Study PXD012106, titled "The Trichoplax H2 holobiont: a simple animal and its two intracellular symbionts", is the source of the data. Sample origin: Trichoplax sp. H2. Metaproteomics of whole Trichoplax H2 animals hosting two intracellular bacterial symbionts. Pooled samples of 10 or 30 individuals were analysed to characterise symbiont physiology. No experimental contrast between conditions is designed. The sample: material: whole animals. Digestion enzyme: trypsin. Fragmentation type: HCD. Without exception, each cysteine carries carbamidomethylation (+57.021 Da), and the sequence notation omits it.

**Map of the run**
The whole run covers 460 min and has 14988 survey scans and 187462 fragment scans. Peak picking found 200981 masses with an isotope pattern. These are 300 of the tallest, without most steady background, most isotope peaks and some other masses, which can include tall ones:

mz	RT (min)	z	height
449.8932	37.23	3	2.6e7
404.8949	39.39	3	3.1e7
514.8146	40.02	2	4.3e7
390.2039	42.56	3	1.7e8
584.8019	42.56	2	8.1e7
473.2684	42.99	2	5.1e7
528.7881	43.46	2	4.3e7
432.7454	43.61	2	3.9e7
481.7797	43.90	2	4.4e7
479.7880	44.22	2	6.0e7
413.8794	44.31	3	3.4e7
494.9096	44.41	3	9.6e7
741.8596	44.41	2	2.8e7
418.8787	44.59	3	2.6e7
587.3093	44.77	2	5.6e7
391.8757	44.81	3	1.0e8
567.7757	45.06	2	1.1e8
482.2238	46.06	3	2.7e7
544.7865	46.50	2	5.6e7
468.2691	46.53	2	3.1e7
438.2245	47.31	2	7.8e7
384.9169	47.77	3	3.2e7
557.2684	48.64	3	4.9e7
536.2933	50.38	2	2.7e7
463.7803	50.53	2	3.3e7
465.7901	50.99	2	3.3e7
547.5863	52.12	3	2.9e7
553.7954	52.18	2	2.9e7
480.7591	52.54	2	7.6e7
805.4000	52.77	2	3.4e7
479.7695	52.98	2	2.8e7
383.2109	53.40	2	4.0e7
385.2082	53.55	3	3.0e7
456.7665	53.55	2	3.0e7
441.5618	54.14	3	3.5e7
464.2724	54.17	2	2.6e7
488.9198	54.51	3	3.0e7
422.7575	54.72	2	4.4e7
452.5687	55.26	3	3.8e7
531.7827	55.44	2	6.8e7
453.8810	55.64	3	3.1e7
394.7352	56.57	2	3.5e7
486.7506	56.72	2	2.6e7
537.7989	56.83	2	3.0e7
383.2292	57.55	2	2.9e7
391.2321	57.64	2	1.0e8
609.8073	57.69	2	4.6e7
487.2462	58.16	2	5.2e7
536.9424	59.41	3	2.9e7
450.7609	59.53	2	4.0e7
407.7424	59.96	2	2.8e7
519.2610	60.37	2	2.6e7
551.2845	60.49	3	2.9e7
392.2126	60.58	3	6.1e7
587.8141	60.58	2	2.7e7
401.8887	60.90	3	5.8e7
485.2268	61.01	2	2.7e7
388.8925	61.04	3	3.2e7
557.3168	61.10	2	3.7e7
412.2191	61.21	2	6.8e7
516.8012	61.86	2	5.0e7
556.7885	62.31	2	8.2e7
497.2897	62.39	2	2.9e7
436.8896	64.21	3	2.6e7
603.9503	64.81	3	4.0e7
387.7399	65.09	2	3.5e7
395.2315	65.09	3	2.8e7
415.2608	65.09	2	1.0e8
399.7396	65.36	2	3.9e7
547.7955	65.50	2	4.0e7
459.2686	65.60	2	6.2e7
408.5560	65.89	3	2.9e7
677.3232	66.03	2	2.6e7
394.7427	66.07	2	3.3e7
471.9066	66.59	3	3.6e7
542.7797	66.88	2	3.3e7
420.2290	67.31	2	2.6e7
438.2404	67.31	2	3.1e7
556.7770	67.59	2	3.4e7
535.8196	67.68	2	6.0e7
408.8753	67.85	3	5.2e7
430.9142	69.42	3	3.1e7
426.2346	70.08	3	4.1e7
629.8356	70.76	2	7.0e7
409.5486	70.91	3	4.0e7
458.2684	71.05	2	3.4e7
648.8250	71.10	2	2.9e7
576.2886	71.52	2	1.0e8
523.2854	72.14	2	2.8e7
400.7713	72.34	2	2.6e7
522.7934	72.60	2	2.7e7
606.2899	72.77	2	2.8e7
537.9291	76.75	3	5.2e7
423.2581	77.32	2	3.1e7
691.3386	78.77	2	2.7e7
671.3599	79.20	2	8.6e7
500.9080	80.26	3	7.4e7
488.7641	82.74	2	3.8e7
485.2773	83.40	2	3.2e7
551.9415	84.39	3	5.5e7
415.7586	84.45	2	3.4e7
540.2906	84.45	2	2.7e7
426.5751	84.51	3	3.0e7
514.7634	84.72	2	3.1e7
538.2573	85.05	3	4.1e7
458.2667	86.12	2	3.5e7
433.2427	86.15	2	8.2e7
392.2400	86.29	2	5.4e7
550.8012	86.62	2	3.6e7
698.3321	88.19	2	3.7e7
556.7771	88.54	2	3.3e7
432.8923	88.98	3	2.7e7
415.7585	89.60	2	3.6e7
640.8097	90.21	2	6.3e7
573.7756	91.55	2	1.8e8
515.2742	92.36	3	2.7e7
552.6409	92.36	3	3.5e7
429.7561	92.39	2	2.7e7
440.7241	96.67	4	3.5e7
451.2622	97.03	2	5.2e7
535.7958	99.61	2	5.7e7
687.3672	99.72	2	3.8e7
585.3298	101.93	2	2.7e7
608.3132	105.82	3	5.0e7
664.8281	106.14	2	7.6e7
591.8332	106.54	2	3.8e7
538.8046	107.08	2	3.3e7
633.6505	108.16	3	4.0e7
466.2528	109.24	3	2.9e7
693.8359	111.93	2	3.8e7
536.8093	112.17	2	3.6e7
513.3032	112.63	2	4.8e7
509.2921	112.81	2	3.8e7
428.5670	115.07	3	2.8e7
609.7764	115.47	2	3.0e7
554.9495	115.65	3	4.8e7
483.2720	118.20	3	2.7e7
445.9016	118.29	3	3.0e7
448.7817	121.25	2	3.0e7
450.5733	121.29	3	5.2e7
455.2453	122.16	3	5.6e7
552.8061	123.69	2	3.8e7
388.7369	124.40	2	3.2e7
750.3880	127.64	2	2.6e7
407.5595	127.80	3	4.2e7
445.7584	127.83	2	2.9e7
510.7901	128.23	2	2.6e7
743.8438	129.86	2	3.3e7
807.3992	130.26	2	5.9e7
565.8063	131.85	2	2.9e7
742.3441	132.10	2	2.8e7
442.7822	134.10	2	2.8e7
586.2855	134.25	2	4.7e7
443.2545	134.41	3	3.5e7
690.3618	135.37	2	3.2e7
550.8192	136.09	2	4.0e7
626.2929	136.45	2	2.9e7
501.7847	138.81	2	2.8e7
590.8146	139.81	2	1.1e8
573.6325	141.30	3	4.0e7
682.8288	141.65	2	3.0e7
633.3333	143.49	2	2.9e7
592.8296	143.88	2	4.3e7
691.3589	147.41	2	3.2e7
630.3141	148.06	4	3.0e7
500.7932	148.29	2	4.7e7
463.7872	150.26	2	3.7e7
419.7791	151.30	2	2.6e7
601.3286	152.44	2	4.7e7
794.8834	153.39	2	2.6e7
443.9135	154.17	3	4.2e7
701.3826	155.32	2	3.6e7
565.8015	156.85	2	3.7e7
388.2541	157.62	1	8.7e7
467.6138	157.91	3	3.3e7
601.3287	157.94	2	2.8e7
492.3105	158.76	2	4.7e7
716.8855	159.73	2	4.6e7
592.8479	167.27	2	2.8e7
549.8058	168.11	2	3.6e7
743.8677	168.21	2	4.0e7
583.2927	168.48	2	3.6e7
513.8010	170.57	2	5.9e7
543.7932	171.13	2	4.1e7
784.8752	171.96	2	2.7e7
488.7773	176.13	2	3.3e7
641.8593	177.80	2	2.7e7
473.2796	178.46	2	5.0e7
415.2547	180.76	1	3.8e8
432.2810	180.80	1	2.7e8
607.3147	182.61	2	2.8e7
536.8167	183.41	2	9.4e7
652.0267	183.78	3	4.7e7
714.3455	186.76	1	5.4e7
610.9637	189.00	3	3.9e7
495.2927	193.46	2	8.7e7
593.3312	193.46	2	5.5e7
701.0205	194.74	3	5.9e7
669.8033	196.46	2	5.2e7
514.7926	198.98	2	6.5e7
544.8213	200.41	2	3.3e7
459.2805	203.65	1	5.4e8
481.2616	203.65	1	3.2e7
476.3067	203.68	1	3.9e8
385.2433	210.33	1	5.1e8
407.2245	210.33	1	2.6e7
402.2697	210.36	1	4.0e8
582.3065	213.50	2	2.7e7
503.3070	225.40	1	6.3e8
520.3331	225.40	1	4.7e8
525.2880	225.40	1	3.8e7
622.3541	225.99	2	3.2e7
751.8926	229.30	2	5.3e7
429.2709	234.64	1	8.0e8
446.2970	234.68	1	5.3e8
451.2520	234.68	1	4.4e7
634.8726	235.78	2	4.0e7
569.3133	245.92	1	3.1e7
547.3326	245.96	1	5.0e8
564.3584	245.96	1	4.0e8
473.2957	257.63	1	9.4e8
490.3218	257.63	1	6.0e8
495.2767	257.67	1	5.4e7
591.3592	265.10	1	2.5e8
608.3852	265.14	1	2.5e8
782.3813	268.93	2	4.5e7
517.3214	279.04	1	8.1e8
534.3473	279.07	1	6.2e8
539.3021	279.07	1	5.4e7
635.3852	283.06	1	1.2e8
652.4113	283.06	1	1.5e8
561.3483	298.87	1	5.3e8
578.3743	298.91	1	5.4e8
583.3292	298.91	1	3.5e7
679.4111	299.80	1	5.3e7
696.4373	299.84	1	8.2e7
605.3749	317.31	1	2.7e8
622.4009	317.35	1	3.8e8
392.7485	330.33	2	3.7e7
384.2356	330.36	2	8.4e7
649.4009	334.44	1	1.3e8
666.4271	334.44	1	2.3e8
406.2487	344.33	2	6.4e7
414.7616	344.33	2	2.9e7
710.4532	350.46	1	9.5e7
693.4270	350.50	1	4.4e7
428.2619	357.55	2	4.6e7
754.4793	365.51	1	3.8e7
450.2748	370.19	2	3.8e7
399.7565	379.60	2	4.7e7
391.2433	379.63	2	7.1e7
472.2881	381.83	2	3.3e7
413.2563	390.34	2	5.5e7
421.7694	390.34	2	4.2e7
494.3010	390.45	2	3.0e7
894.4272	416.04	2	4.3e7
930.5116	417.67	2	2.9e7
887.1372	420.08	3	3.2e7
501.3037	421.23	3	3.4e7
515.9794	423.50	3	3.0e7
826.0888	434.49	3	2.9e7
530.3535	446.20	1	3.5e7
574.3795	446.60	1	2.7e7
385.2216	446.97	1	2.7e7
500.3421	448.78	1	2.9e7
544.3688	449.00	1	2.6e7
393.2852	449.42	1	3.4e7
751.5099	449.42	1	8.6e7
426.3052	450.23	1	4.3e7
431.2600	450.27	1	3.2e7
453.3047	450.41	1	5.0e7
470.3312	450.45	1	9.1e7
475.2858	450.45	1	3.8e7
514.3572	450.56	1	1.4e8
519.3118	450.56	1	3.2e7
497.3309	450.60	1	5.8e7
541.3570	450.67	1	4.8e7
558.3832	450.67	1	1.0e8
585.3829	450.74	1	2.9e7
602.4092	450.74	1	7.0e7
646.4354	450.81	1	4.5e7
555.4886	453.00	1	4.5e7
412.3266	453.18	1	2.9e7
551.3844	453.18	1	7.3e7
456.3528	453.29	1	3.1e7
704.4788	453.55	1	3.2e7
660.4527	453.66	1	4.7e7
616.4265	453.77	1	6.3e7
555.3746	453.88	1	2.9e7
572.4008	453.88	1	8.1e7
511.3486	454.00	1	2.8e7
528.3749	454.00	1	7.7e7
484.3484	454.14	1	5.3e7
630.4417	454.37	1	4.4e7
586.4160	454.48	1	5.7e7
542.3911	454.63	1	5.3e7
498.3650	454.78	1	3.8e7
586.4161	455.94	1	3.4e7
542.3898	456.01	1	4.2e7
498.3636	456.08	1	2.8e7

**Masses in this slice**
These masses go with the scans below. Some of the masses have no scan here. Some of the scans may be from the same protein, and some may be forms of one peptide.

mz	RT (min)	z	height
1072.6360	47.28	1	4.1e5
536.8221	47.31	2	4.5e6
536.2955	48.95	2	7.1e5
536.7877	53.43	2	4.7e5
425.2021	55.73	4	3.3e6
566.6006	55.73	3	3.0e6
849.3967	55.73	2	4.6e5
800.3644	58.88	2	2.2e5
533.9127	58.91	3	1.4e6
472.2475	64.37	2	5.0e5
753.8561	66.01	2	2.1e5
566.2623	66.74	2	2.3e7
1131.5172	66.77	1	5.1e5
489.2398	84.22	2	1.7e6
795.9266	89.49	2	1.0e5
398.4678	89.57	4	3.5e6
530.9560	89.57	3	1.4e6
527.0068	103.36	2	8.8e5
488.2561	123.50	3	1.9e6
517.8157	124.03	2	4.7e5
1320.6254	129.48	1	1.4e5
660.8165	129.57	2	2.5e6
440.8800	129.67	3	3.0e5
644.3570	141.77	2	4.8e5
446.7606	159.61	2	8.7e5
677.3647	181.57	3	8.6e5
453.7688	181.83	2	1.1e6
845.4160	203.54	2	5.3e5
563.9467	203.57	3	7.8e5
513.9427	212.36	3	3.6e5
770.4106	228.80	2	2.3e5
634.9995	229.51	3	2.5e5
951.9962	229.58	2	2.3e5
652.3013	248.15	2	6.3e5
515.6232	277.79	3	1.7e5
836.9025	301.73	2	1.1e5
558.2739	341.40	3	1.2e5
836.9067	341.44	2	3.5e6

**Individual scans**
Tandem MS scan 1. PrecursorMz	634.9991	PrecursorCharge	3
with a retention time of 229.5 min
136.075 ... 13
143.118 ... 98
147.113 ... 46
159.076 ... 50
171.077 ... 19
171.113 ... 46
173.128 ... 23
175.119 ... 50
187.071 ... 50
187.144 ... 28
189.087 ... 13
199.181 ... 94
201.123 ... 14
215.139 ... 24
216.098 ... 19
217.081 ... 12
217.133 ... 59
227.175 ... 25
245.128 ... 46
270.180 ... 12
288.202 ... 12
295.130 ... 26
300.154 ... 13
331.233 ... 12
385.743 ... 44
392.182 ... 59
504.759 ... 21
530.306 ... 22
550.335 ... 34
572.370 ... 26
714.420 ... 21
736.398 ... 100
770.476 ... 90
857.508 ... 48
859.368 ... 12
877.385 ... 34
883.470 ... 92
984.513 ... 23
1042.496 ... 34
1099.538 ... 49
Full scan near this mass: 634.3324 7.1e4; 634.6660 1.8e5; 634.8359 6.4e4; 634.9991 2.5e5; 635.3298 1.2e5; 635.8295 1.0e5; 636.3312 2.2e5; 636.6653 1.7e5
Possible sequences:
  DALGTNADSSLSPTIQAIK as its M+1 isotope: fairly confident, 90%
Identified fragments:
y_1 147.113
a_2 159.076
b_2 187.071
b_3 300.154
y_3 331.233
y_7^2+ 385.743
y_5 572.370
y_7 770.476
y_8 857.508

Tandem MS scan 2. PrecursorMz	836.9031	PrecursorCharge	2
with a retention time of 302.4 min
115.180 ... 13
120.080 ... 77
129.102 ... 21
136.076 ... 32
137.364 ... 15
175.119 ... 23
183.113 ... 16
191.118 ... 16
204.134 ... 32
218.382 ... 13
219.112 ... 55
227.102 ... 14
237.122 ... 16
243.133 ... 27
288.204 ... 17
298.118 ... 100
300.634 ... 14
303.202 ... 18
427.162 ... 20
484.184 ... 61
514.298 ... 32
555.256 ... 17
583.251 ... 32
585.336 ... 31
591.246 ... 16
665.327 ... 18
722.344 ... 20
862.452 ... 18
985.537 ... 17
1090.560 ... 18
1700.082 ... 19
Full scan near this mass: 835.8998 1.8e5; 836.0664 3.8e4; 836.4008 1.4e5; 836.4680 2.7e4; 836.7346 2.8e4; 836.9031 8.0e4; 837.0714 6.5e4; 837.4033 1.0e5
Possible sequences:
  (pyro)-QWEGVVEAAGM(ox)NVVGK: fairly confident, 90%
Identified fragments:
y_1-H2O 129.102
y_2 204.134
b_2 298.118
y_3 303.202
b_3 427.162
b_4 484.184
a_5 555.256
b_5 583.251
y_9 862.452
y_11 1090.560

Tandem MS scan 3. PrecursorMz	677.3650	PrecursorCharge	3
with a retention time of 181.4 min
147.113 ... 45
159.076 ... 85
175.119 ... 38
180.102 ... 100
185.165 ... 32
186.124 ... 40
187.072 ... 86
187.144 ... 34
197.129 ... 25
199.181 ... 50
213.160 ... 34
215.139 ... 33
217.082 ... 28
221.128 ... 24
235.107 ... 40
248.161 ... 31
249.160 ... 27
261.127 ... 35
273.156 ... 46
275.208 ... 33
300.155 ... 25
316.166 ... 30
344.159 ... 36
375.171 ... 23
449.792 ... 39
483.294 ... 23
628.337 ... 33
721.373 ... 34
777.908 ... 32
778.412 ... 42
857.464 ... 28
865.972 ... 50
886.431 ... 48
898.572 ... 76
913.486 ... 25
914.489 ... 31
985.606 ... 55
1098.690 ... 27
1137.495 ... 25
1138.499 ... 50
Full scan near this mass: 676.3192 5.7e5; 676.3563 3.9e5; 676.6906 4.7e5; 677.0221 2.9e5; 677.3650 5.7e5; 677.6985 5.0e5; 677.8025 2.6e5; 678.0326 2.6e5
Possible sequences:
  DALGTNADSSLSPTIQAIKK: fairly confident, 90%
Identified fragments:
y_1 147.113
a_2 159.076
b_2 187.072
y_2 275.208
b_3 300.155
int GTNA 344.159
y_8^2+ 449.792
y_17-NH3^2+ 857.464
y_17^2+ 865.972
y_8 898.572
y_9 985.606
y_10 1098.690

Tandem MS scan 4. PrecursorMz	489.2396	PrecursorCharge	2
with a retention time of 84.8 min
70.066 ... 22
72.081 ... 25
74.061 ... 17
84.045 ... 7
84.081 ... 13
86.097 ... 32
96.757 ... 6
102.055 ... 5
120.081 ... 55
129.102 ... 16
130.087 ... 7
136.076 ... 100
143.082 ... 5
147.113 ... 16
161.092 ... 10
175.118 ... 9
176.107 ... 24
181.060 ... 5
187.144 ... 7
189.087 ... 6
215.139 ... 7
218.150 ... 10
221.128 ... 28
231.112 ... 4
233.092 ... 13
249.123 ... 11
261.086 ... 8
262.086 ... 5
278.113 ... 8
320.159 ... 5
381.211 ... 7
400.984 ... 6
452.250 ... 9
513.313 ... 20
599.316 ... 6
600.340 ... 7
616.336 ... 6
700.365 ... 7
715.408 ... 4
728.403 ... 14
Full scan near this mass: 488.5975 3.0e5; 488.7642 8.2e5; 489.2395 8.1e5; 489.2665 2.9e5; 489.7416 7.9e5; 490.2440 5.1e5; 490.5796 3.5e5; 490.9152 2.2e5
Possible sequences:
  YNTFAYAK: confident, 99%
Identified fragments:
Imm-T 74.061
Imm-K-NH3 84.081
Imm-F 120.081
y_1-H2O 129.102
y_1-NH3 130.087
Imm-Y 136.076
y_1 147.113
y_2 218.150
int TF-CO 221.128
int TF-H2O 231.112
int TF 249.123
b_2-NH3 261.086
b_2 278.113
int TFA 320.159
y_3 381.211
y_4 452.250
y_5 599.316
y_6 700.365

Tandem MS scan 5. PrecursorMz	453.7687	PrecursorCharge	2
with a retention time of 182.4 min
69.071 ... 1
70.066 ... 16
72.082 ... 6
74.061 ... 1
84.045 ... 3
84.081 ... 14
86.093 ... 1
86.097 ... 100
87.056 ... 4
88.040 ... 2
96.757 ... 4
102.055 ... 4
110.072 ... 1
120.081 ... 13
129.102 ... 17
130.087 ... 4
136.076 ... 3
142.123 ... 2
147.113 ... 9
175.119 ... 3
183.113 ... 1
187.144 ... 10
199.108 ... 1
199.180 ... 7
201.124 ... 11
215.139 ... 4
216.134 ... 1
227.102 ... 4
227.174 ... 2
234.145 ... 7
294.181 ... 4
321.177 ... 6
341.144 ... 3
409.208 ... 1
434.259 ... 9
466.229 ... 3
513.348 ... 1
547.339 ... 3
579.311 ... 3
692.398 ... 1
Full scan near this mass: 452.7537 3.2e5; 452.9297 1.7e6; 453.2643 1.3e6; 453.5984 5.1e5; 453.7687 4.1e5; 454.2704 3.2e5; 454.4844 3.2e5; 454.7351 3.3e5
Possible sequences:
  ITIIGDFK: confident, 99%
Identified fragments:
Imm-T 74.061
Imm-K-NH3 84.081
Imm-L/I 86.097
Imm-D 88.040
Imm-F 120.081
y_1-H2O 129.102
y_1-NH3 130.087
y_1 147.113
a_2 187.144
int II-CO 199.180
b_2 215.139
int II 227.174
y_2 294.181
y_3 409.208
y_4 466.229
y_5 579.311
y_6 692.398

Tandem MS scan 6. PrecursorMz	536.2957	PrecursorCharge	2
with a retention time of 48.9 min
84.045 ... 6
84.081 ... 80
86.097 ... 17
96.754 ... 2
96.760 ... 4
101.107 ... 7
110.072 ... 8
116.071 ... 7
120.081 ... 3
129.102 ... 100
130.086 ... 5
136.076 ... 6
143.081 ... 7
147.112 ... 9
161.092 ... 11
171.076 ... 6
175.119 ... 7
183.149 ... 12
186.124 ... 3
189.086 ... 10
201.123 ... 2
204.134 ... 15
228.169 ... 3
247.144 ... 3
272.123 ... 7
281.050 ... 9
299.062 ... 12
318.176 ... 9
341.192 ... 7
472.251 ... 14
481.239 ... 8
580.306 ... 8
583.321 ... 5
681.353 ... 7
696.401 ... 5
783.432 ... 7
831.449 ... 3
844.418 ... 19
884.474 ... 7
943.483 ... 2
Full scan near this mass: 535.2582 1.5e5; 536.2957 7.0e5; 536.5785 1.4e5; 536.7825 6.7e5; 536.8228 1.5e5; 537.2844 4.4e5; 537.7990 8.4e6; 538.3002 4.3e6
Possible sequences:
  KVYTVYNGK: confident, 99%
Identified fragments:
Imm-K-NH3 84.081
a_1 101.107
y_1-H2O 129.102
y_1-NH3 130.086
Imm-Y 136.076
y_1 147.112
y_2-H2O 186.124
y_2 204.134
b_2 228.169
y_3 318.176
y_8^2+ 472.251
y_4 481.239
y_5 580.306
y_6 681.353
y_7 844.418
y_8 943.483
Likely also present: STTSLEIHGK, 2+, precursor 536.78. Ions: b_2 189.086, y_3 341.192, y_5 583.321, y_6 696.401, y_7 783.432

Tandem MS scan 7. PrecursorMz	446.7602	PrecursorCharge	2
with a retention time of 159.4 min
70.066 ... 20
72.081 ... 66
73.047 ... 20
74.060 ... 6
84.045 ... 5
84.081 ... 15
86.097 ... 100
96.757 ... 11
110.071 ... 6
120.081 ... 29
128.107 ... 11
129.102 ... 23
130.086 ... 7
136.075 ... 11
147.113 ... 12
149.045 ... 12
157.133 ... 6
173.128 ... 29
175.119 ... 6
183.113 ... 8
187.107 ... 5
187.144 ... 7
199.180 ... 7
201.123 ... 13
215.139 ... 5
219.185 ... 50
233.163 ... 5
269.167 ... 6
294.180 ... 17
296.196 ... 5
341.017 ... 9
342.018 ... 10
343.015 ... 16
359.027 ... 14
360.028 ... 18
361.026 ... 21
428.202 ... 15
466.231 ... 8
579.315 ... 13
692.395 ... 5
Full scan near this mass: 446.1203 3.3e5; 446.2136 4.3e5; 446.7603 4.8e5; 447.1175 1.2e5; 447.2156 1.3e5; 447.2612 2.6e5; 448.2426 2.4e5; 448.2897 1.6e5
Possible sequences:
  VTIIGDFK: confident, 99%
Identified fragments:
Imm-V 72.081
Imm-T 74.060
Imm-K-NH3 84.081
Imm-L/I 86.097
Imm-F 120.081
y_1-H2O 129.102
y_1-NH3 130.086
y_1 147.113
a_2 173.128
b_2-H2O 183.113
int TI-CO 187.144
b_2 201.123
int TI 215.139
y_2 294.180
b_3-H2O 296.196
y_4 466.231
y_5 579.315
y_6 692.395

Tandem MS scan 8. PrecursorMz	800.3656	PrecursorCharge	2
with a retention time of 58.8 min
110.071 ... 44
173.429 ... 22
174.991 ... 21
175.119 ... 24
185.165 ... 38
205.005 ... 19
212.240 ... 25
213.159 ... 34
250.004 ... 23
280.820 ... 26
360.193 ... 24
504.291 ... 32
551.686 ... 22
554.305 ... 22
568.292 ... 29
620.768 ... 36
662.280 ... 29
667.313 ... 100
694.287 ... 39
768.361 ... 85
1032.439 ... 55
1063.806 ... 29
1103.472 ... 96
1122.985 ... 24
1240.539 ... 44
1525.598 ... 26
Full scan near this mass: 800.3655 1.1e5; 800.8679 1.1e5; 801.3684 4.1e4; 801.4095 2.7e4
Possible sequences:
  VLM(ox)HASYDYQNSR: confident, 99%
Identified fragments:
Imm-H 110.071
y_1 175.119
a_2 185.165
b_2 213.159
b_3 360.193
b_5-CH4SO 504.291
b_5 568.292
y_10^2+ 620.768
y_5 667.313
y_11^2+ 694.287
precursor-CH4SO^2+ 768.361
y_8 1032.439
y_9 1103.472
y_10 1240.539

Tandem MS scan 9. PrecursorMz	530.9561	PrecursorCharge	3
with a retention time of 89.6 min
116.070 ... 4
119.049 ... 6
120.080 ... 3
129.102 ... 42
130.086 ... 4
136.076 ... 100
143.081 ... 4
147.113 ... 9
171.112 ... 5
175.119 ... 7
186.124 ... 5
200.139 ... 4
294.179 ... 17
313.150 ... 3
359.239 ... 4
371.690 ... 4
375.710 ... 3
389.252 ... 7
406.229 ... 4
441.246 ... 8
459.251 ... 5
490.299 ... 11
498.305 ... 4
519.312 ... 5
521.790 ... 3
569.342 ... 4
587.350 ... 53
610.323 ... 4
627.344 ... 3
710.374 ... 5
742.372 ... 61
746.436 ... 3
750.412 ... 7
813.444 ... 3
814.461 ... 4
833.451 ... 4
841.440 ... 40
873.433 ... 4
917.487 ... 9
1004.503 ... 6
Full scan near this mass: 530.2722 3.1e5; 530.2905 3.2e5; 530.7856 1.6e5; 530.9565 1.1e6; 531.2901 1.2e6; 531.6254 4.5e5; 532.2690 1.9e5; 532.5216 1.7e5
Possible sequences:
  IRIDEDVYPTGGKK: confident, 99%
Identified fragments:
y_1-H2O 129.102
y_1-NH3 130.086
Imm-Y 136.076
y_1 147.113
int GK 186.124
y_6^2+ 294.179
int PTGG 313.150
b_6^2+ 371.690
y_7^2+ 375.710
y_4 389.252
int PTGGK 441.246
y_5 490.299
b_4 498.305
y_6-H2O 569.342
y_6 587.350
b_5-NH3 610.323
b_5 627.344
b_6 742.372
y_7 750.412
a_7 813.444
b_7 841.440
b_8 1004.503

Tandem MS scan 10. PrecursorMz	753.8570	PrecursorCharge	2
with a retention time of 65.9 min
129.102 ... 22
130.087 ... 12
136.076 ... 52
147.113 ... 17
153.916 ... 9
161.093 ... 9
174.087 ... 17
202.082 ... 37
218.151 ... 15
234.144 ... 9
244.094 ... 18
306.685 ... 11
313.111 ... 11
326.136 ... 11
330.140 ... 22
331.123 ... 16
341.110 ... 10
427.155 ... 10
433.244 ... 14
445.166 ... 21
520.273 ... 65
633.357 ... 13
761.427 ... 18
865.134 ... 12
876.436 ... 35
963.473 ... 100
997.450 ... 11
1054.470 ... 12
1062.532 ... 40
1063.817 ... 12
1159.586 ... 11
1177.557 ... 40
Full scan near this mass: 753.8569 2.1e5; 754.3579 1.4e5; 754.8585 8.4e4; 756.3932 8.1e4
Possible sequences:
  NSQDVSDQISTNAK: confident, 99%
Identified fragments:
y_1-H2O 129.102
y_1-NH3 130.087
y_1 147.113
a_2 174.087
b_2 202.082
y_2 218.151
int QD 244.094
b_3-NH3 313.111
b_3 330.140
int SQD 331.123
b_4-H2O 427.155
y_4 433.244
b_4 445.166
y_5 520.273
y_6 633.357
y_7 761.427
y_8 876.436
y_9 963.473
y_10 1062.532
y_11 1177.557

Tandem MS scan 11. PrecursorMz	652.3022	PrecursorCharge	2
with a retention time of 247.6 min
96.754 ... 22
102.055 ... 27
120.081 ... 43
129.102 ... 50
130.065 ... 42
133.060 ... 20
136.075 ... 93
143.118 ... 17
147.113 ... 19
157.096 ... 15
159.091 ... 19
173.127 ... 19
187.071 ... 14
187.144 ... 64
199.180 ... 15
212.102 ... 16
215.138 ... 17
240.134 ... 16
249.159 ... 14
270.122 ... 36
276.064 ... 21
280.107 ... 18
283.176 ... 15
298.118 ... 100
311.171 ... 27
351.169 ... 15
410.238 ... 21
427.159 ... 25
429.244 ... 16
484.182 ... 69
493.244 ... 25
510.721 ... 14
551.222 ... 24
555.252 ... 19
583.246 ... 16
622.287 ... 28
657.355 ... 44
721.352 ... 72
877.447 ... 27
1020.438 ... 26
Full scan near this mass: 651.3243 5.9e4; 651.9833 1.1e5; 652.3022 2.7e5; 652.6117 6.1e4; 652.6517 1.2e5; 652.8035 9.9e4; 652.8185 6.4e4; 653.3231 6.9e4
Possible sequences:
  (pyro)-QWEGVVEAAGM(ox)K: confident, 99%
Identified fragments:
Imm-E 102.055
y_1-H2O 129.102
y_1 147.113
Imm-W 159.091
a_2 270.122
b_2-H2O 280.107
b_2 298.118
y_3 351.169
b_3 427.159
y_5-CH4SO 429.244
b_4 484.182
y_5 493.244
a_5 555.252
b_5 583.246
y_6 622.287
y_7-CH4SO 657.355
y_7 721.352
y_9 877.447

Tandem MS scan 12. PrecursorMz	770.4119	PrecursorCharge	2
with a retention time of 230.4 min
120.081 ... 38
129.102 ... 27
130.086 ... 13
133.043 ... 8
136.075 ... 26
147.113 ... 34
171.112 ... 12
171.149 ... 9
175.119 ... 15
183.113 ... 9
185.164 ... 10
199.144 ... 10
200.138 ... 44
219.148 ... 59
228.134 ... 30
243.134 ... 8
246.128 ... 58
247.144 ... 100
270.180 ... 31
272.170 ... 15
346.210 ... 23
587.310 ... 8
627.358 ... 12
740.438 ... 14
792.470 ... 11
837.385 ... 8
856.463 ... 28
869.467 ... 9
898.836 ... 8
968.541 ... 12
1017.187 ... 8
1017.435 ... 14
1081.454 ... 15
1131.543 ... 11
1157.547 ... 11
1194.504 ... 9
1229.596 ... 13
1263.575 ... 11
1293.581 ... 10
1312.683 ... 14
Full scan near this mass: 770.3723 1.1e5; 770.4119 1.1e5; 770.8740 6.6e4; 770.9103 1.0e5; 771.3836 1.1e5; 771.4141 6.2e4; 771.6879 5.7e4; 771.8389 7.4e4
Possible sequences:
  NLTDQVEINLQPR: confident, 99%
Identified fragments:
y_1 175.119
a_2 200.138
b_2 228.134
y_2 272.170
y_5 627.358
y_6 740.438
y_7 869.467
y_8 968.541
y_11 1312.683

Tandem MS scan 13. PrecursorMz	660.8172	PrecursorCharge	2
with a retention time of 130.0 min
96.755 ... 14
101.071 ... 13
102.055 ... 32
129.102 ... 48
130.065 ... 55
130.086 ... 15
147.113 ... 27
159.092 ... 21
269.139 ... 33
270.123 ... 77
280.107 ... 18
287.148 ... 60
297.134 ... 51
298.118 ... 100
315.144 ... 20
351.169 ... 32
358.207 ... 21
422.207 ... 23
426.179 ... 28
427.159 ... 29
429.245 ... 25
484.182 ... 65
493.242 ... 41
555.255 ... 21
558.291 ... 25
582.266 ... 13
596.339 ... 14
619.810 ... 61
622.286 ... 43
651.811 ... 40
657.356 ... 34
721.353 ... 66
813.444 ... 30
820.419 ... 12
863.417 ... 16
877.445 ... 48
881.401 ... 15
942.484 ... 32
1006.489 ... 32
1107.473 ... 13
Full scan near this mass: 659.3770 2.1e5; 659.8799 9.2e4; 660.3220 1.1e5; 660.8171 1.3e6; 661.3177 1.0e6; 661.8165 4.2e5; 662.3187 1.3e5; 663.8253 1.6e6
Relative to scan 11, the neutral mass is about 17.03 Da heavier. Recurring here: that scan's y_1, y_3, y_5, y_6, y_7 and y_9. Moved by the same mass: scan 11's b_2 to 315.144.
Possible sequences:
  QWEGVVEAAGM(ox)K: confident, 99%
Identified fragments:
a_1 101.071
Imm-E 102.055
y_1-H2O 129.102
y_1-NH3 130.086
y_1 147.113
Imm-W 159.092
a_2 287.148
b_2-H2O 297.134
b_2-NH3 298.118
b_2 315.144
y_3 351.169
y_4-CH4SO 358.207
y_4 422.207
b_3-H2O 426.179
b_3-NH3 427.159
y_5-CH4SO 429.245
b_4-NH3 484.182
y_5 493.242
y_6-CH4SO 558.291
b_5-H2O 582.266
y_6 622.286
precursor-H2O^2+ 651.811
y_7-CH4SO 657.356
y_7 721.353
y_9-CH4SO 813.444
y_8 820.419
y_9 877.445
y_10-CH4SO 942.484
y_10 1006.489

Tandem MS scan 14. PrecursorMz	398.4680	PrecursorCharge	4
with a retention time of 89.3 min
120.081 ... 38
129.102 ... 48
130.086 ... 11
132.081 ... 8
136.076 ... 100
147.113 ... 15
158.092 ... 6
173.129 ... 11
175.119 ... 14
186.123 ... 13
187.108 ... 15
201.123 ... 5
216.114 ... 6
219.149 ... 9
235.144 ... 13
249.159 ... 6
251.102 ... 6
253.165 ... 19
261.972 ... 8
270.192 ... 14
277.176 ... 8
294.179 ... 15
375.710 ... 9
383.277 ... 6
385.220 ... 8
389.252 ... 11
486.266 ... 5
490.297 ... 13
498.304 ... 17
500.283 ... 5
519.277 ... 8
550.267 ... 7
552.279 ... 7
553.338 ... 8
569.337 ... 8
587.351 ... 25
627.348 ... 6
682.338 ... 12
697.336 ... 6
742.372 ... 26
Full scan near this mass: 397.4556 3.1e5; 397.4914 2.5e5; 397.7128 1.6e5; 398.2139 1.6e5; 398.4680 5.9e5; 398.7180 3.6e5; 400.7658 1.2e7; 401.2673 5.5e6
Same neutral mass as scan 9, at another charge and at about the same time. The peaks in common include that scan's b_5, b_6, y_1, y_4, y_5, y_6, y_6^2+ and y_7^2+.
Possible sequences:
  IRIDEDVYPTGGKK: confident, 99%
Identified fragments:
y_1-H2O 129.102
y_1-NH3 130.086
Imm-Y 136.076
y_1 147.113
int GK 186.123
b_2-NH3 253.165
b_2 270.192
y_6^2+ 294.179
y_7^2+ 375.710
b_3 383.277
int RID 385.220
y_4 389.252
y_5 490.297
b_4 498.304
y_6-H2O 569.337
y_6 587.351
b_5 627.348
b_6 742.372

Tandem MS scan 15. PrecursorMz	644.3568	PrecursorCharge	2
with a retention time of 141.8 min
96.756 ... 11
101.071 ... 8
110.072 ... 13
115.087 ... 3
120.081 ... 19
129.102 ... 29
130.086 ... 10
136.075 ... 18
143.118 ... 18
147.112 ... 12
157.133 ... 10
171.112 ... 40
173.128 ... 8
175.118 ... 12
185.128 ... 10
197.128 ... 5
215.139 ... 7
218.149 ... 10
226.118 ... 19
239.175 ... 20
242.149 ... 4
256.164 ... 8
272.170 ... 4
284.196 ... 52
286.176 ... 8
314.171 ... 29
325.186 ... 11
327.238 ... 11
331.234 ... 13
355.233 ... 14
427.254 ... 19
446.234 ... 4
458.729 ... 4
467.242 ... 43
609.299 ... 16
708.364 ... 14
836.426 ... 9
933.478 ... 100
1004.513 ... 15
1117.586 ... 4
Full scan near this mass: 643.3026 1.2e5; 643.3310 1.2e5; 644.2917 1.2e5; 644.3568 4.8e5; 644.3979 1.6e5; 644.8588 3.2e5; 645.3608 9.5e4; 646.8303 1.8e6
Possible sequences:
  VALAPQVYSSPR: confident, 99%
Identified fragments:
Imm-Q 101.071
Imm-Y 136.075
a_2 143.118
int AL-CO 157.133
b_2 171.112
y_1 175.118
int AL 185.128
int PQ 226.118
int ALA 256.164
y_2 272.170
b_3 284.196
int PQV 325.186
a_4 327.238
b_4 355.233
y_4 446.234
y_8-NH3^2+ 458.729
y_8^2+ 467.242
y_5 609.299
y_6 708.364
y_7 836.426
y_8 933.478
y_9 1004.513

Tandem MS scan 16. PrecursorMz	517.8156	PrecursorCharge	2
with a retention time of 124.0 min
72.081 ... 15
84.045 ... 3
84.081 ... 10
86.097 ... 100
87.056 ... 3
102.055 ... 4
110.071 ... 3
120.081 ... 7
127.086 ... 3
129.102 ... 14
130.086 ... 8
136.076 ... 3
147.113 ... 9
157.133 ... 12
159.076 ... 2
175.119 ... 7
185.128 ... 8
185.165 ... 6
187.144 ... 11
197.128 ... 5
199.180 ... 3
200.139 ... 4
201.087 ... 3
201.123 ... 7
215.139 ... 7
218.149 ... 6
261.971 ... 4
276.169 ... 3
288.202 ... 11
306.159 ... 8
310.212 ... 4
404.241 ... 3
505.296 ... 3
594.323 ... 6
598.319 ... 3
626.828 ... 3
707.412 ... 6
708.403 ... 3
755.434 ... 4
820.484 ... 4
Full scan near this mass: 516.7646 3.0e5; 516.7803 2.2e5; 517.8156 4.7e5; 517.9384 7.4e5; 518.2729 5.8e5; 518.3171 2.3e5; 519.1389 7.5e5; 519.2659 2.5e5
Against scan 5, the neutral mass is about 128.09 Da heavier. The peaks in common include that scan's b_2 and y_1. Shifted by that mass: scan 5's y_4 to 594.323 (y_5 here), y_5 to 707.412 (y_6 here), y_6 to 820.484 (y_7 here).
Possible sequences:
  ITIIGDFKK: fairly confident, 85%
  none of these: doubtful, 15%
Identified fragments:
Imm-K-NH3 84.081
Imm-L/I 86.097
Imm-F 120.081
y_1-H2O 129.102
y_1-NH3 130.086
y_1 147.113
a_2 187.144
b_2-H2O 197.128
b_2 215.139
int FK 276.169
b_3-H2O 310.212
y_5 594.323
y_6 707.412
y_7 820.484

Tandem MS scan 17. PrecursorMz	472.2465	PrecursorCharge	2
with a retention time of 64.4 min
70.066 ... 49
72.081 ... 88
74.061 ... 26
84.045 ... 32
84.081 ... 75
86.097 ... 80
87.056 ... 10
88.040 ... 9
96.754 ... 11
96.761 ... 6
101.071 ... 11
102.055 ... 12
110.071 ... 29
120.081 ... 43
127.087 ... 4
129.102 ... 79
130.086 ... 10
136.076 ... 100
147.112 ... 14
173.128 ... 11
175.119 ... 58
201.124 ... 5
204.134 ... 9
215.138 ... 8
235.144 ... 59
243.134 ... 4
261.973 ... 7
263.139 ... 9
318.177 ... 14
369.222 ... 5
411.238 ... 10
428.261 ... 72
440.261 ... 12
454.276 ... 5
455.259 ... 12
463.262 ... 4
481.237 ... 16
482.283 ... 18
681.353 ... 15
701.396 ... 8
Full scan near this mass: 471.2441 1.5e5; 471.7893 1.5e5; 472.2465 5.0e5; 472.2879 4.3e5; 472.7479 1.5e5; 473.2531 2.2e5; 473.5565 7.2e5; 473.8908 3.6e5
Relative to scan 6, this peptide measures about 128.10 Da lighter. Shared peaks include scan 6's y_1, y_2, y_3, y_4 and y_6.
Possible sequences:
  VYTVYNGK: confident, 99%
Identified fragments:
Imm-V 72.081
Imm-T 74.061
Imm-K-NH3 84.081
Imm-N 87.056
y_1-H2O 129.102
y_1-NH3 130.086
Imm-Y 136.076
y_1 147.112
y_2 204.134
a_2 235.144
b_2 263.139
y_3 318.177
y_4 481.237
y_6 681.353

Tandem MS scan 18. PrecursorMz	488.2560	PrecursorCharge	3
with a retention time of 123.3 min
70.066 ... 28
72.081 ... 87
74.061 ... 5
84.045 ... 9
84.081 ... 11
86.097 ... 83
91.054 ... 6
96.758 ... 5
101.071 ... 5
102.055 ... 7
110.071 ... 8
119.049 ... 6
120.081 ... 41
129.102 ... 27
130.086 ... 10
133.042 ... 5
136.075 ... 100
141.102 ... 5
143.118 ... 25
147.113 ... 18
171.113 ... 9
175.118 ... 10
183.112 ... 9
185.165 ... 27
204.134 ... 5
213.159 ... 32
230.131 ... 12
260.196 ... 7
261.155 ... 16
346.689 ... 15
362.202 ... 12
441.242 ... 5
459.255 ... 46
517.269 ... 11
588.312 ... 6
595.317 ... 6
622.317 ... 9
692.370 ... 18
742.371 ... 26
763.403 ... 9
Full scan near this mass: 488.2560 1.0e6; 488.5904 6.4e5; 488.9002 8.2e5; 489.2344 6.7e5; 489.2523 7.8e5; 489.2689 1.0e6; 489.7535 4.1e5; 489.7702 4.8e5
Compared with scan 14, the neutral mass is about 128.10 Da lighter. Shared peaks include that scan's b_6 and y_1. Moved by the same mass, divided by the ion's charge: that scan's y_4 to 261.155 (y_3 here), y_5 to 362.202 (y_4 here), y_6 to 459.255 (y_5 here), y_6^2+ to 230.131 (y_5^2+ here).
Possible sequences:
  IRIDEDVYPTGGK: confident, 99%
Identified fragments:
Imm-P 70.066
Imm-V 72.081
y_1^2+ 74.061
Imm-E-H2O 84.045
Imm-K-NH3 84.081
Imm-L/I 86.097
Imm-E 102.055
y_1-H2O 129.102
y_1-NH3 130.086
Imm-Y 136.075
y_1 147.113
y_2 204.134
y_5^2+ 230.131
y_3 261.155
y_4 362.202
y_5-H2O 441.242
y_5 459.255
y_6 622.317
b_6 742.371

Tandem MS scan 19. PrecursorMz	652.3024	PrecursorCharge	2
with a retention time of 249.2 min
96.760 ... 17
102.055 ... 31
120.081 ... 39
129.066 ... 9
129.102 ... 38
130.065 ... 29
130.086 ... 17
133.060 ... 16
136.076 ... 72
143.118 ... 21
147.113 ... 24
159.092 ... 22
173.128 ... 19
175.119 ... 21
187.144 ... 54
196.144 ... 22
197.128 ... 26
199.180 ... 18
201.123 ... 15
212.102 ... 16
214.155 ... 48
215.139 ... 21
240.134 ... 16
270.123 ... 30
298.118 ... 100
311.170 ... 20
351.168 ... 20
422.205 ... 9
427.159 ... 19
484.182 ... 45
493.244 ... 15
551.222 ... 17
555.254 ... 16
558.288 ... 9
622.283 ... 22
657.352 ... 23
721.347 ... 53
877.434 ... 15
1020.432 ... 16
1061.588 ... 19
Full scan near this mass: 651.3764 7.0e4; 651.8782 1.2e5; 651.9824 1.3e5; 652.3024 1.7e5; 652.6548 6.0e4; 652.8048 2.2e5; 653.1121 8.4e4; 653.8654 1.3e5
The same precursor as scan 11, but 2 min later. The peaks in common include scan 11's b_3, b_4, y_1, y_3, y_5, y_6, y_7 and y_9.
Possible sequences:
  (pyro)-QWEGVVEAAGM(ox)K: confident, 99%
Identified fragments:
Imm-E 102.055
y_1-H2O 129.102
y_1-NH3 130.086
y_1 147.113
Imm-W 159.092
a_2 270.123
b_2 298.118
y_3 351.168
y_4 422.205
b_3 427.159
b_4 484.182
y_5 493.244
y_6-CH4SO 558.288
y_6 622.283
y_7-CH4SO 657.352
y_7 721.347
y_9 877.434

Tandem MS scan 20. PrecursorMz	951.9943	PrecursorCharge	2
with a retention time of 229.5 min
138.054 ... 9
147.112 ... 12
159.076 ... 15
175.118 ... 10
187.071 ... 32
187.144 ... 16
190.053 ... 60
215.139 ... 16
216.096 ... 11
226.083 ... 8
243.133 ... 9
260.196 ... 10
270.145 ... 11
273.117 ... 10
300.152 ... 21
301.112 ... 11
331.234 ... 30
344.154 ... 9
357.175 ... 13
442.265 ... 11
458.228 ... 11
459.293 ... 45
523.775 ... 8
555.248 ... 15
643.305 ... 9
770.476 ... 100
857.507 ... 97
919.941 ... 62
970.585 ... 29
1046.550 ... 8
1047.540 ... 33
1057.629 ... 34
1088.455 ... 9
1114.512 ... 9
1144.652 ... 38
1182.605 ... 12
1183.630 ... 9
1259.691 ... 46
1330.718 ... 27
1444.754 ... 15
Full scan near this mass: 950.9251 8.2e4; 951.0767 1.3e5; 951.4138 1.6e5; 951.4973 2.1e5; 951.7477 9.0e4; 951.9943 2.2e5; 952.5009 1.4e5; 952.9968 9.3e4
Possible sequences:
  DALGTNADSSLSPTIQAIK as its M+1 isotope: confident, 99%
Identified fragments:
y_1 147.112
a_2 159.076
b_2 187.071
int TI-CO 187.144
int TI 215.139
int TN 216.096
y_2 260.196
int GTN 273.117
b_3 300.152
int NAD 301.112
y_3 331.234
int GTNA 344.154
b_4 357.175
y_4-NH3 442.265
b_5 458.228
y_4 459.293
b_6-NH3 555.248
b_7 643.305
y_7 770.476
y_8 857.507
y_9 970.585
y_10 1057.629
b_12-H2O 1114.512
y_11 1144.652
y_12 1259.691
y_13 1330.718
y_14 1444.754

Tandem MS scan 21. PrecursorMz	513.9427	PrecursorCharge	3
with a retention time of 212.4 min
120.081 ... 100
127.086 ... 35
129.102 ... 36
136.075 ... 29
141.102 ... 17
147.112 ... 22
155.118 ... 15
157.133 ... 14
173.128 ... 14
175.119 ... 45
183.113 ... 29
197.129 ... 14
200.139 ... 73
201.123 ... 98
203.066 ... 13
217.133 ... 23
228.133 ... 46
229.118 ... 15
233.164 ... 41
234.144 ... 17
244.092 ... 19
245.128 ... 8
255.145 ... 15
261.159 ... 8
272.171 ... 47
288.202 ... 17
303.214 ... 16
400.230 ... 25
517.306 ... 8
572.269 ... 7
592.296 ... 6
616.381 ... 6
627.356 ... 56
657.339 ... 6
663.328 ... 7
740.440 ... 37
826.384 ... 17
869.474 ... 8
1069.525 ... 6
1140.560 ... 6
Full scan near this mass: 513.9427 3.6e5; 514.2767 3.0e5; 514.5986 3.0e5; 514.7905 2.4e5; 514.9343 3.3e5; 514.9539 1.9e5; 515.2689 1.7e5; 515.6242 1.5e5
Same neutral mass as scan 12, at another charge, but 18 min earlier. The peaks in common include that scan's b_2, y_1, y_2, y_5, y_6 and y_7.
Possible sequences:
  NLTDQVEINLQPR: confident, 99%
Identified fragments:
y_1 175.119
a_2 200.139
b_2 228.133
y_2-NH3 255.145
y_2 272.171
y_3 400.230
b_5 572.269
y_5 627.356
y_6 740.440
y_7 869.474

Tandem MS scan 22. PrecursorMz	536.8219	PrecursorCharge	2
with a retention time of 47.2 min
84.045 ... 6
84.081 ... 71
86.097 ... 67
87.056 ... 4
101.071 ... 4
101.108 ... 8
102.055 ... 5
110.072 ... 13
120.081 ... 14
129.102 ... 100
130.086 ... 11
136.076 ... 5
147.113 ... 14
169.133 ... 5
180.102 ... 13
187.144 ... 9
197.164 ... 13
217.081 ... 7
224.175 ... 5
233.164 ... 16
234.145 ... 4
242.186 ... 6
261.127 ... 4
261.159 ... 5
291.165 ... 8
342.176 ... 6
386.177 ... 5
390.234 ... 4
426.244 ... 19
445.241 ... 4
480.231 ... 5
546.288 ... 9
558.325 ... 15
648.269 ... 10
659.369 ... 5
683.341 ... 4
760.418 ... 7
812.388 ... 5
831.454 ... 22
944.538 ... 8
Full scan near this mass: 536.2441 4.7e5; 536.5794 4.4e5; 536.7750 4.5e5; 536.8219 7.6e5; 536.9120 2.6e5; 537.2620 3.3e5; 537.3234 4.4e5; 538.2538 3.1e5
Possible sequences:
  KIATTPAVGSK: confident, 99%
Identified fragments:
Imm-K-NH3 84.081
Imm-L/I 86.097
a_1 101.108
y_1-H2O 129.102
y_1-NH3 130.086
y_1 147.113
b_2-H2O 224.175
y_2 234.145
b_2 242.186
y_3 291.165
y_4 390.234
y_6 558.325
y_7 659.369
y_8 760.418
y_9 831.454
y_10 944.538

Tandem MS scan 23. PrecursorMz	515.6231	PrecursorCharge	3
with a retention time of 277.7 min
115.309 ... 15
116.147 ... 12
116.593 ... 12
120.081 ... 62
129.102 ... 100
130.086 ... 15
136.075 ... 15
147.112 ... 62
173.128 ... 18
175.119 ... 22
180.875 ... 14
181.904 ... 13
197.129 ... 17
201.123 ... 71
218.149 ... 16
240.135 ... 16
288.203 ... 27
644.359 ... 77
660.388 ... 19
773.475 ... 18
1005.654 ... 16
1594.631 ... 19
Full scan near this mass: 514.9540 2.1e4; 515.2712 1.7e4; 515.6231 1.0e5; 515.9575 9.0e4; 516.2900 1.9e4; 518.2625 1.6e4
Possible sequences: unassigned

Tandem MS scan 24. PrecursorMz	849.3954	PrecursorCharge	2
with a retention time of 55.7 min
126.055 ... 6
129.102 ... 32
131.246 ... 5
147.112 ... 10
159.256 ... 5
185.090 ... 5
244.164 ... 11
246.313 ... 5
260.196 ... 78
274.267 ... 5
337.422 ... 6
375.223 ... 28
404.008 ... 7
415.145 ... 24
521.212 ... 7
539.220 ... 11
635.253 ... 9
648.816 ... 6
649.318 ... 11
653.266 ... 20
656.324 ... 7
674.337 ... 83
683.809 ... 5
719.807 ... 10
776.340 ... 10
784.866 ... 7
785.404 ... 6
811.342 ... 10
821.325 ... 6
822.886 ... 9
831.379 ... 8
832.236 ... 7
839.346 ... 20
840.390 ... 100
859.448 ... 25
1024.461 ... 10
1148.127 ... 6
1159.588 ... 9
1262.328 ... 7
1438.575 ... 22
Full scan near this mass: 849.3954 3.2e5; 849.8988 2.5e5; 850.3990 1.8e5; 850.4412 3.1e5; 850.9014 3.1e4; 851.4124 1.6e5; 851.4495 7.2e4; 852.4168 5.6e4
Possible sequences:
  EGGGTHNWGKPSDDLK: confident, 99%
Identified fragments:
y_1-H2O 129.102
y_1 147.112
int PS 185.090
y_2 260.196
y_3 375.223
int PSDD 415.145
b_6-H2O 521.212
b_6 539.220
b_7-H2O 635.253
y_11^2+ 648.816
b_7 653.266
y_6-H2O 656.324
y_6 674.337
b_14^2+ 719.807
b_15^2+ 776.340
y_15^2+ 784.866
y_7-NH3 785.404
a_8 811.342
b_8-H2O 821.325
b_8 839.346
precursor-H2O^2+ 840.390
y_8 859.448
b_10 1024.461
y_10 1159.588
b_14 1438.575

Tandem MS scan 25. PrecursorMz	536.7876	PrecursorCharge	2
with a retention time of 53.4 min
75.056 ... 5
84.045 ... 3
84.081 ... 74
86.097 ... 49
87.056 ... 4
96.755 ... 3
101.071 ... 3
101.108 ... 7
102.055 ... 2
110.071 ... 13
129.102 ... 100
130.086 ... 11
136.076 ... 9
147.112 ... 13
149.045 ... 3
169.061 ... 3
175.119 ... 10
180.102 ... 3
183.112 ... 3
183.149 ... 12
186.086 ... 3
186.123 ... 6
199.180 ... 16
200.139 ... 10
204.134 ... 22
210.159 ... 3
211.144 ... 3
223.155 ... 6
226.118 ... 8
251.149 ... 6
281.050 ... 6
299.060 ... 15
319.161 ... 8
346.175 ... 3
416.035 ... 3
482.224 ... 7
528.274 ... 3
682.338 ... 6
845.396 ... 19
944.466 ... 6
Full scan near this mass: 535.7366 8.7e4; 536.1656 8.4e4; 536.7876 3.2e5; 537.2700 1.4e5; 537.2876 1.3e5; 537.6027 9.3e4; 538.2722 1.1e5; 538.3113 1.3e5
Compared with scan 6, this peptide measures about 0.98 Da heavier. Recurring here: that scan's y_1 and y_2. Shifted by that mass: that scan's y_3 to 319.161, y_4 to 482.224, y_6 to 682.338, y_7 to 845.396, y_8 to 944.466.
Possible sequences:
  KVYTVYN(deam)GK: confident, 99%
Identified fragments:
Imm-K-NH3 84.081
a_1 101.108
y_1-H2O 129.102
y_1-NH3 130.086
Imm-Y 136.076
y_1 147.112
y_2-H2O 186.123
y_2 204.134
b_2-H2O 210.159
b_2-NH3 211.144
y_3 319.161
y_4 482.224
precursor-NH3^2+ 528.274
y_6 682.338
y_7 845.396
y_8 944.466

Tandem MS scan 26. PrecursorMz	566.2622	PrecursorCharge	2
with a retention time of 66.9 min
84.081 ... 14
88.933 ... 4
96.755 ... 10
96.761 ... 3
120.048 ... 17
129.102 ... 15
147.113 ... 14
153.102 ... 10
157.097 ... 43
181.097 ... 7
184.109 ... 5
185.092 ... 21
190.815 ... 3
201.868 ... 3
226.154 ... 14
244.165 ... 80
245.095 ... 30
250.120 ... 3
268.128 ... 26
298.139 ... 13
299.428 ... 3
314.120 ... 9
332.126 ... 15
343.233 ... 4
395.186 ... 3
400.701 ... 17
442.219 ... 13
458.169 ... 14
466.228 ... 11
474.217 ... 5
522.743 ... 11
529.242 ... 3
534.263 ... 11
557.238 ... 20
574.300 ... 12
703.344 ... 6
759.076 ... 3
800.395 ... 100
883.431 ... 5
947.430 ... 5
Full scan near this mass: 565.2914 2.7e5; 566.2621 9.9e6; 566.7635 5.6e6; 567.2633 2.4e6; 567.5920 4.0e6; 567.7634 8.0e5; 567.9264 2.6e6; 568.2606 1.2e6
Possible sequences:
  SPM(ox)PEACVPK: confident, 99%
Identified fragments:
Imm-K-NH3 84.081
y_1-H2O 129.102
y_1 147.113
a_2 157.097
b_2 185.092
y_2-H2O 226.154
y_2 244.165
int PM(ox) 245.095
b_3-CH4SO 268.128
int PEA 298.139
b_3-H2O 314.120
b_3 332.126
y_3 343.233
y_7^2+ 400.701
y_8-CH4SO^2+ 442.219
int PEAC 458.169
y_8^2+ 474.217
y_9^2+ 522.743
precursor-CH4SO^2+ 534.263
int PEACV 557.238
y_5 574.300
y_6 703.344
y_7 800.395
y_8-CH4SO 883.431
y_8 947.430

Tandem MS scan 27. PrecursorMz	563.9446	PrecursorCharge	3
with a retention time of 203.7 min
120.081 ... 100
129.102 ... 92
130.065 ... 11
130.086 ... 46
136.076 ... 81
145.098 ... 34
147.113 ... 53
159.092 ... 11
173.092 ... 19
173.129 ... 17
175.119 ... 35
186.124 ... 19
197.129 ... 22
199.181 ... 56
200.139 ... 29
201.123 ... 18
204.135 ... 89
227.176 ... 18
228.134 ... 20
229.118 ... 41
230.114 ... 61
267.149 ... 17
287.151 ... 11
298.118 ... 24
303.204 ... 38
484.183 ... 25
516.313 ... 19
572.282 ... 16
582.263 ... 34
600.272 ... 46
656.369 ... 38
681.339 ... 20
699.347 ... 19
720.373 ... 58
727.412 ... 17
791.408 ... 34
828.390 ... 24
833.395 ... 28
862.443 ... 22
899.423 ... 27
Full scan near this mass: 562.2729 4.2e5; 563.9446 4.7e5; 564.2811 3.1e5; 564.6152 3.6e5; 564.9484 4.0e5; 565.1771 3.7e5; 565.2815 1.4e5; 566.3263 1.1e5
Relative to scan 2, the neutral mass is about 17.02 Da heavier. Recurring here: that scan's y_2, y_3 and y_9. Moved by the same mass: scan 2's b_5 to 600.272.
Possible sequences:
  QWEGVVEAAGM(ox)NVVGK: confident, 99%
Identified fragments:
y_1-H2O 129.102
y_1-NH3 130.086
y_1 147.113
Imm-W 159.092
y_2-H2O 186.124
int VE-CO 201.123
y_2 204.135
int VE 229.118
a_2 287.151
b_2-NH3 298.118
y_3 303.204
b_4-NH3 484.183
y_5 516.313
a_5 572.282
b_5-H2O 582.263
b_5 600.272
y_7-CH4SO 656.369
b_6-H2O 681.339
b_6 699.347
y_7 720.373
y_8-CH4SO 727.412
y_8 791.408
b_7 828.390
y_9 862.443
b_8 899.423

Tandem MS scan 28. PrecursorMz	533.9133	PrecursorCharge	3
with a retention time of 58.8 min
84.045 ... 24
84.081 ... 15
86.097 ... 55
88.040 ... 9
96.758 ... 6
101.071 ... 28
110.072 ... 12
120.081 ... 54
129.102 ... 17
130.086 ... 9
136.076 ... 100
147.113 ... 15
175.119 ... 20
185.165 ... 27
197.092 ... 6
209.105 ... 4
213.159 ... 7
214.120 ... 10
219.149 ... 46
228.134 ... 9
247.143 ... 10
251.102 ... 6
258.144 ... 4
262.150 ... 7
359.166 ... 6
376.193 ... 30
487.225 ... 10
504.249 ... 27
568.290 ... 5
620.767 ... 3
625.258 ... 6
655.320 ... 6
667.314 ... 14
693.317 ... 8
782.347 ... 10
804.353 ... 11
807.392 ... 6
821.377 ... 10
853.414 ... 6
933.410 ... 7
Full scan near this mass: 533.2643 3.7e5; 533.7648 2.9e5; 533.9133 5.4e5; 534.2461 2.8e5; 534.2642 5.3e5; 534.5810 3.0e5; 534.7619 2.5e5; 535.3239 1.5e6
The same neutral mass as scan 8, in a different charge state and at about the same time. Recurring here: that scan's b_2, b_5, y_1, y_5 and y_10^2+.
Possible sequences:
  VLM(ox)HASYDYQNSR: confident, 99%
Identified fragments:
Imm-Q-NH3 84.045
Imm-L/I 86.097
Imm-D 88.040
Imm-Q 101.071
Imm-H 110.072
Imm-Y 136.076
y_1 175.119
a_2 185.165
b_2 213.159
int SY 251.102
y_2 262.150
y_3-NH3 359.166
y_3 376.193
y_4-NH3 487.225
y_4 504.249
b_5 568.290
y_10^2+ 620.767
b_6 655.320
y_5 667.314
y_6 782.347
b_8 933.410

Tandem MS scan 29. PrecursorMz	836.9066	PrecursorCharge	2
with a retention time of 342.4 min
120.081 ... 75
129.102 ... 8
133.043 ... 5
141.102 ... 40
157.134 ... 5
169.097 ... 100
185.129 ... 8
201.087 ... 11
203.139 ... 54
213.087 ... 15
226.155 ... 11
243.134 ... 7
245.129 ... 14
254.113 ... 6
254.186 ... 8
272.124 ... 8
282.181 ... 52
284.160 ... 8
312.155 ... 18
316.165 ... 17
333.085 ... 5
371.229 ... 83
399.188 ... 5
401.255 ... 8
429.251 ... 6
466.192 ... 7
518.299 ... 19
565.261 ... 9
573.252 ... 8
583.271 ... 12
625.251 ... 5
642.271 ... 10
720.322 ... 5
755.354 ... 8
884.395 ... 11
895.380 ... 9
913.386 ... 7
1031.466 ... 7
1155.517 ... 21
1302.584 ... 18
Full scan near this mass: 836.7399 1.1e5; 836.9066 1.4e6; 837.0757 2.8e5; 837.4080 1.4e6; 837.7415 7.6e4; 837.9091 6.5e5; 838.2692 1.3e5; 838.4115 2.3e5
Possible sequences:
  EAAPDVSNELEFPALA: fairly confident, 90%
Identified fragments:
Imm-F 120.081
int AP-CO 141.102
int AP 169.097
y_2-H2O 185.129
b_2 201.087
y_2 203.139
int PD 213.087
int EL 243.134
int FP 245.129
b_3-H2O 254.113
b_3 272.124
int PAL 282.181
int PDV 312.155
int FPA 316.165
y_4 371.229
int PDVS 399.188
int FPAL 429.251
b_5-H2O 466.192
y_5 518.299
b_6-H2O 565.261
b_6 583.271
int PDVSNE 642.271
b_9-H2O 895.380
b_9 913.386
b_11 1155.517
b_12 1302.584

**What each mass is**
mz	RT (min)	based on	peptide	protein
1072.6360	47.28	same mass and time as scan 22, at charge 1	KIATTPAVGSK	Hyaluronan/mRNA-binding protein domain-containing protein (B3S4Z8)
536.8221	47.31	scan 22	KIATTPAVGSK	Hyaluronan/mRNA-binding protein domain-containing protein (B3S4Z8)
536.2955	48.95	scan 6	KVYTVYNGK	Mammalian ependymin-related protein 1 (B3SE41)
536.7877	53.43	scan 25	KVYTVYN(deam)GK	Mammalian ependymin-related protein 1 (B3SE41)
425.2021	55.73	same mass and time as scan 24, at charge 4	EGGGTHNWGKPSDDLK	Hyaluronan/mRNA-binding protein domain-containing protein (B3S4Z8)
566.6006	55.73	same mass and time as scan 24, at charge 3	EGGGTHNWGKPSDDLK	Hyaluronan/mRNA-binding protein domain-containing protein (B3S4Z8)
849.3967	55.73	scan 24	EGGGTHNWGKPSDDLK	Hyaluronan/mRNA-binding protein domain-containing protein (B3S4Z8)
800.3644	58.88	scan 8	VLM(ox)HASYDYQNSR	Mammalian ependymin-related protein 1 (B3SE41)
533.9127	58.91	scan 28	VLM(ox)HASYDYQNSR	Mammalian ependymin-related protein 1 (B3SE41)
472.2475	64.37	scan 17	VYTVYNGK	Mammalian ependymin-related protein 1 (B3SE41)
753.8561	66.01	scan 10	NSQDVSDQISTNAK	Uncharacterized protein (B3S7M6)
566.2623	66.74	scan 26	SPM(ox)PEACVPK	Mammalian ependymin-related protein 1 (B3SE41)
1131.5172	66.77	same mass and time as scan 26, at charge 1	SPM(ox)PEACVPK	Mammalian ependymin-related protein 1 (B3SE41)
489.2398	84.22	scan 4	YNTFAYAK	Mammalian ependymin-related protein 1 (B3SE41)
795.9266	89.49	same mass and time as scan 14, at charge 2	IRIDEDVYPTGGKK	Mammalian ependymin-related protein 1 (B3SE41)
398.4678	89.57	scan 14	IRIDEDVYPTGGKK	Mammalian ependymin-related protein 1 (B3SE41)
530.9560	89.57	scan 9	IRIDEDVYPTGGKK	Mammalian ependymin-related protein 1 (B3SE41)
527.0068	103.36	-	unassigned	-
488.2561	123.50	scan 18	IRIDEDVYPTGGK	Mammalian ependymin-related protein 1 (B3SE41)
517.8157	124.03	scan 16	ITIIGDFKK	Mammalian ependymin-related protein 1 (B3SE41)
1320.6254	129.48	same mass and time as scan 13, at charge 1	QWEGVVEAAGM(ox)K	a variant or close relative of Mammalian ependymin-related protein 1 (B3SE41)
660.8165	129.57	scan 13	QWEGVVEAAGM(ox)K	a variant or close relative of Mammalian ependymin-related protein 1 (B3SE41)
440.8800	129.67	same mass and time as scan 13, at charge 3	QWEGVVEAAGM(ox)K	a variant or close relative of Mammalian ependymin-related protein 1 (B3SE41)
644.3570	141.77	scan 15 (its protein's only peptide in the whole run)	VALAPQVYSSPR	Carboxylic ester hydrolase (B3SA35) (rests on one peptide)
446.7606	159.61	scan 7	VTIIGDFK	a variant or close relative of Mammalian ependymin-related protein 1 (B3SE41)
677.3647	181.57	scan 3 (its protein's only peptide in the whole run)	DALGTNADSSLSPTIQAIKK	Delta-aminolevulinic acid dehydratase (B3RN84) (rests on one peptide)
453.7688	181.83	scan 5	ITIIGDFK	Mammalian ependymin-related protein 1 (B3SE41)
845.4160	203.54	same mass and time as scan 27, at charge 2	QWEGVVEAAGM(ox)NVVGK	Mammalian ependymin-related protein 1 (B3SE41)
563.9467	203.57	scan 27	QWEGVVEAAGM(ox)NVVGK	Mammalian ependymin-related protein 1 (B3SE41)
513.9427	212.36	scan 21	NLTDQVEINLQPR	Hyaluronan/mRNA-binding protein domain-containing protein (B3S4Z8)
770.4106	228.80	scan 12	NLTDQVEINLQPR	Hyaluronan/mRNA-binding protein domain-containing protein (B3S4Z8)
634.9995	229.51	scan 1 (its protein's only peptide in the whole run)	DALGTNADSSLSPTIQAIK as its M+1 isotope	Delta-aminolevulinic acid dehydratase (B3RN84) (rests on one peptide)
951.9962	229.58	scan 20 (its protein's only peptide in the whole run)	DALGTNADSSLSPTIQAIK as its M+1 isotope	Delta-aminolevulinic acid dehydratase (B3RN84) (rests on one peptide)
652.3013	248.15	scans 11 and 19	(pyro)-QWEGVVEAAGM(ox)K	a variant or close relative of Mammalian ependymin-related protein 1 (B3SE41)
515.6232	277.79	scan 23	unassigned	-
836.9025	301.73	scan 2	(pyro)-QWEGVVEAAGM(ox)NVVGK	Mammalian ependymin-related protein 1 (B3SE41)
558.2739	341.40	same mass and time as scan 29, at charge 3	EAAPDVSNELEFPALA	Hyaluronan/mRNA-binding protein domain-containing protein (B3S4Z8)
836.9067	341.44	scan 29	EAAPDVSNELEFPALA	Hyaluronan/mRNA-binding protein domain-containing protein (B3S4Z8)

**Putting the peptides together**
- Scans 1, 3 and 20: 2 peptides of Delta-aminolevulinic acid dehydratase (TRIADDRAFT_20853, B3RN84, Trichoplax adhaerens). These scans cover residues 84-103 of its 337 residues.
- Scans 2, 4, 5, 6, 7, 8, 9, 11, 13, 14, 16, 17, 18, 19, 25, 26, 27 and 28: 12 peptides of Mammalian ependymin-related protein 1 (TRIADDRAFT_62544, B3SE41, Trichoplax adhaerens) or of its close relatives.
- Scans 12, 21, 22, 24 and 29: 4 peptides of Hyaluronan/mRNA-binding protein domain-containing protein (TRIADDRAFT_59408, B3S4Z8, Trichoplax adhaerens). These scans cover residues 40-50, 198-213, 339-351 and 392-407 of its 407 residues.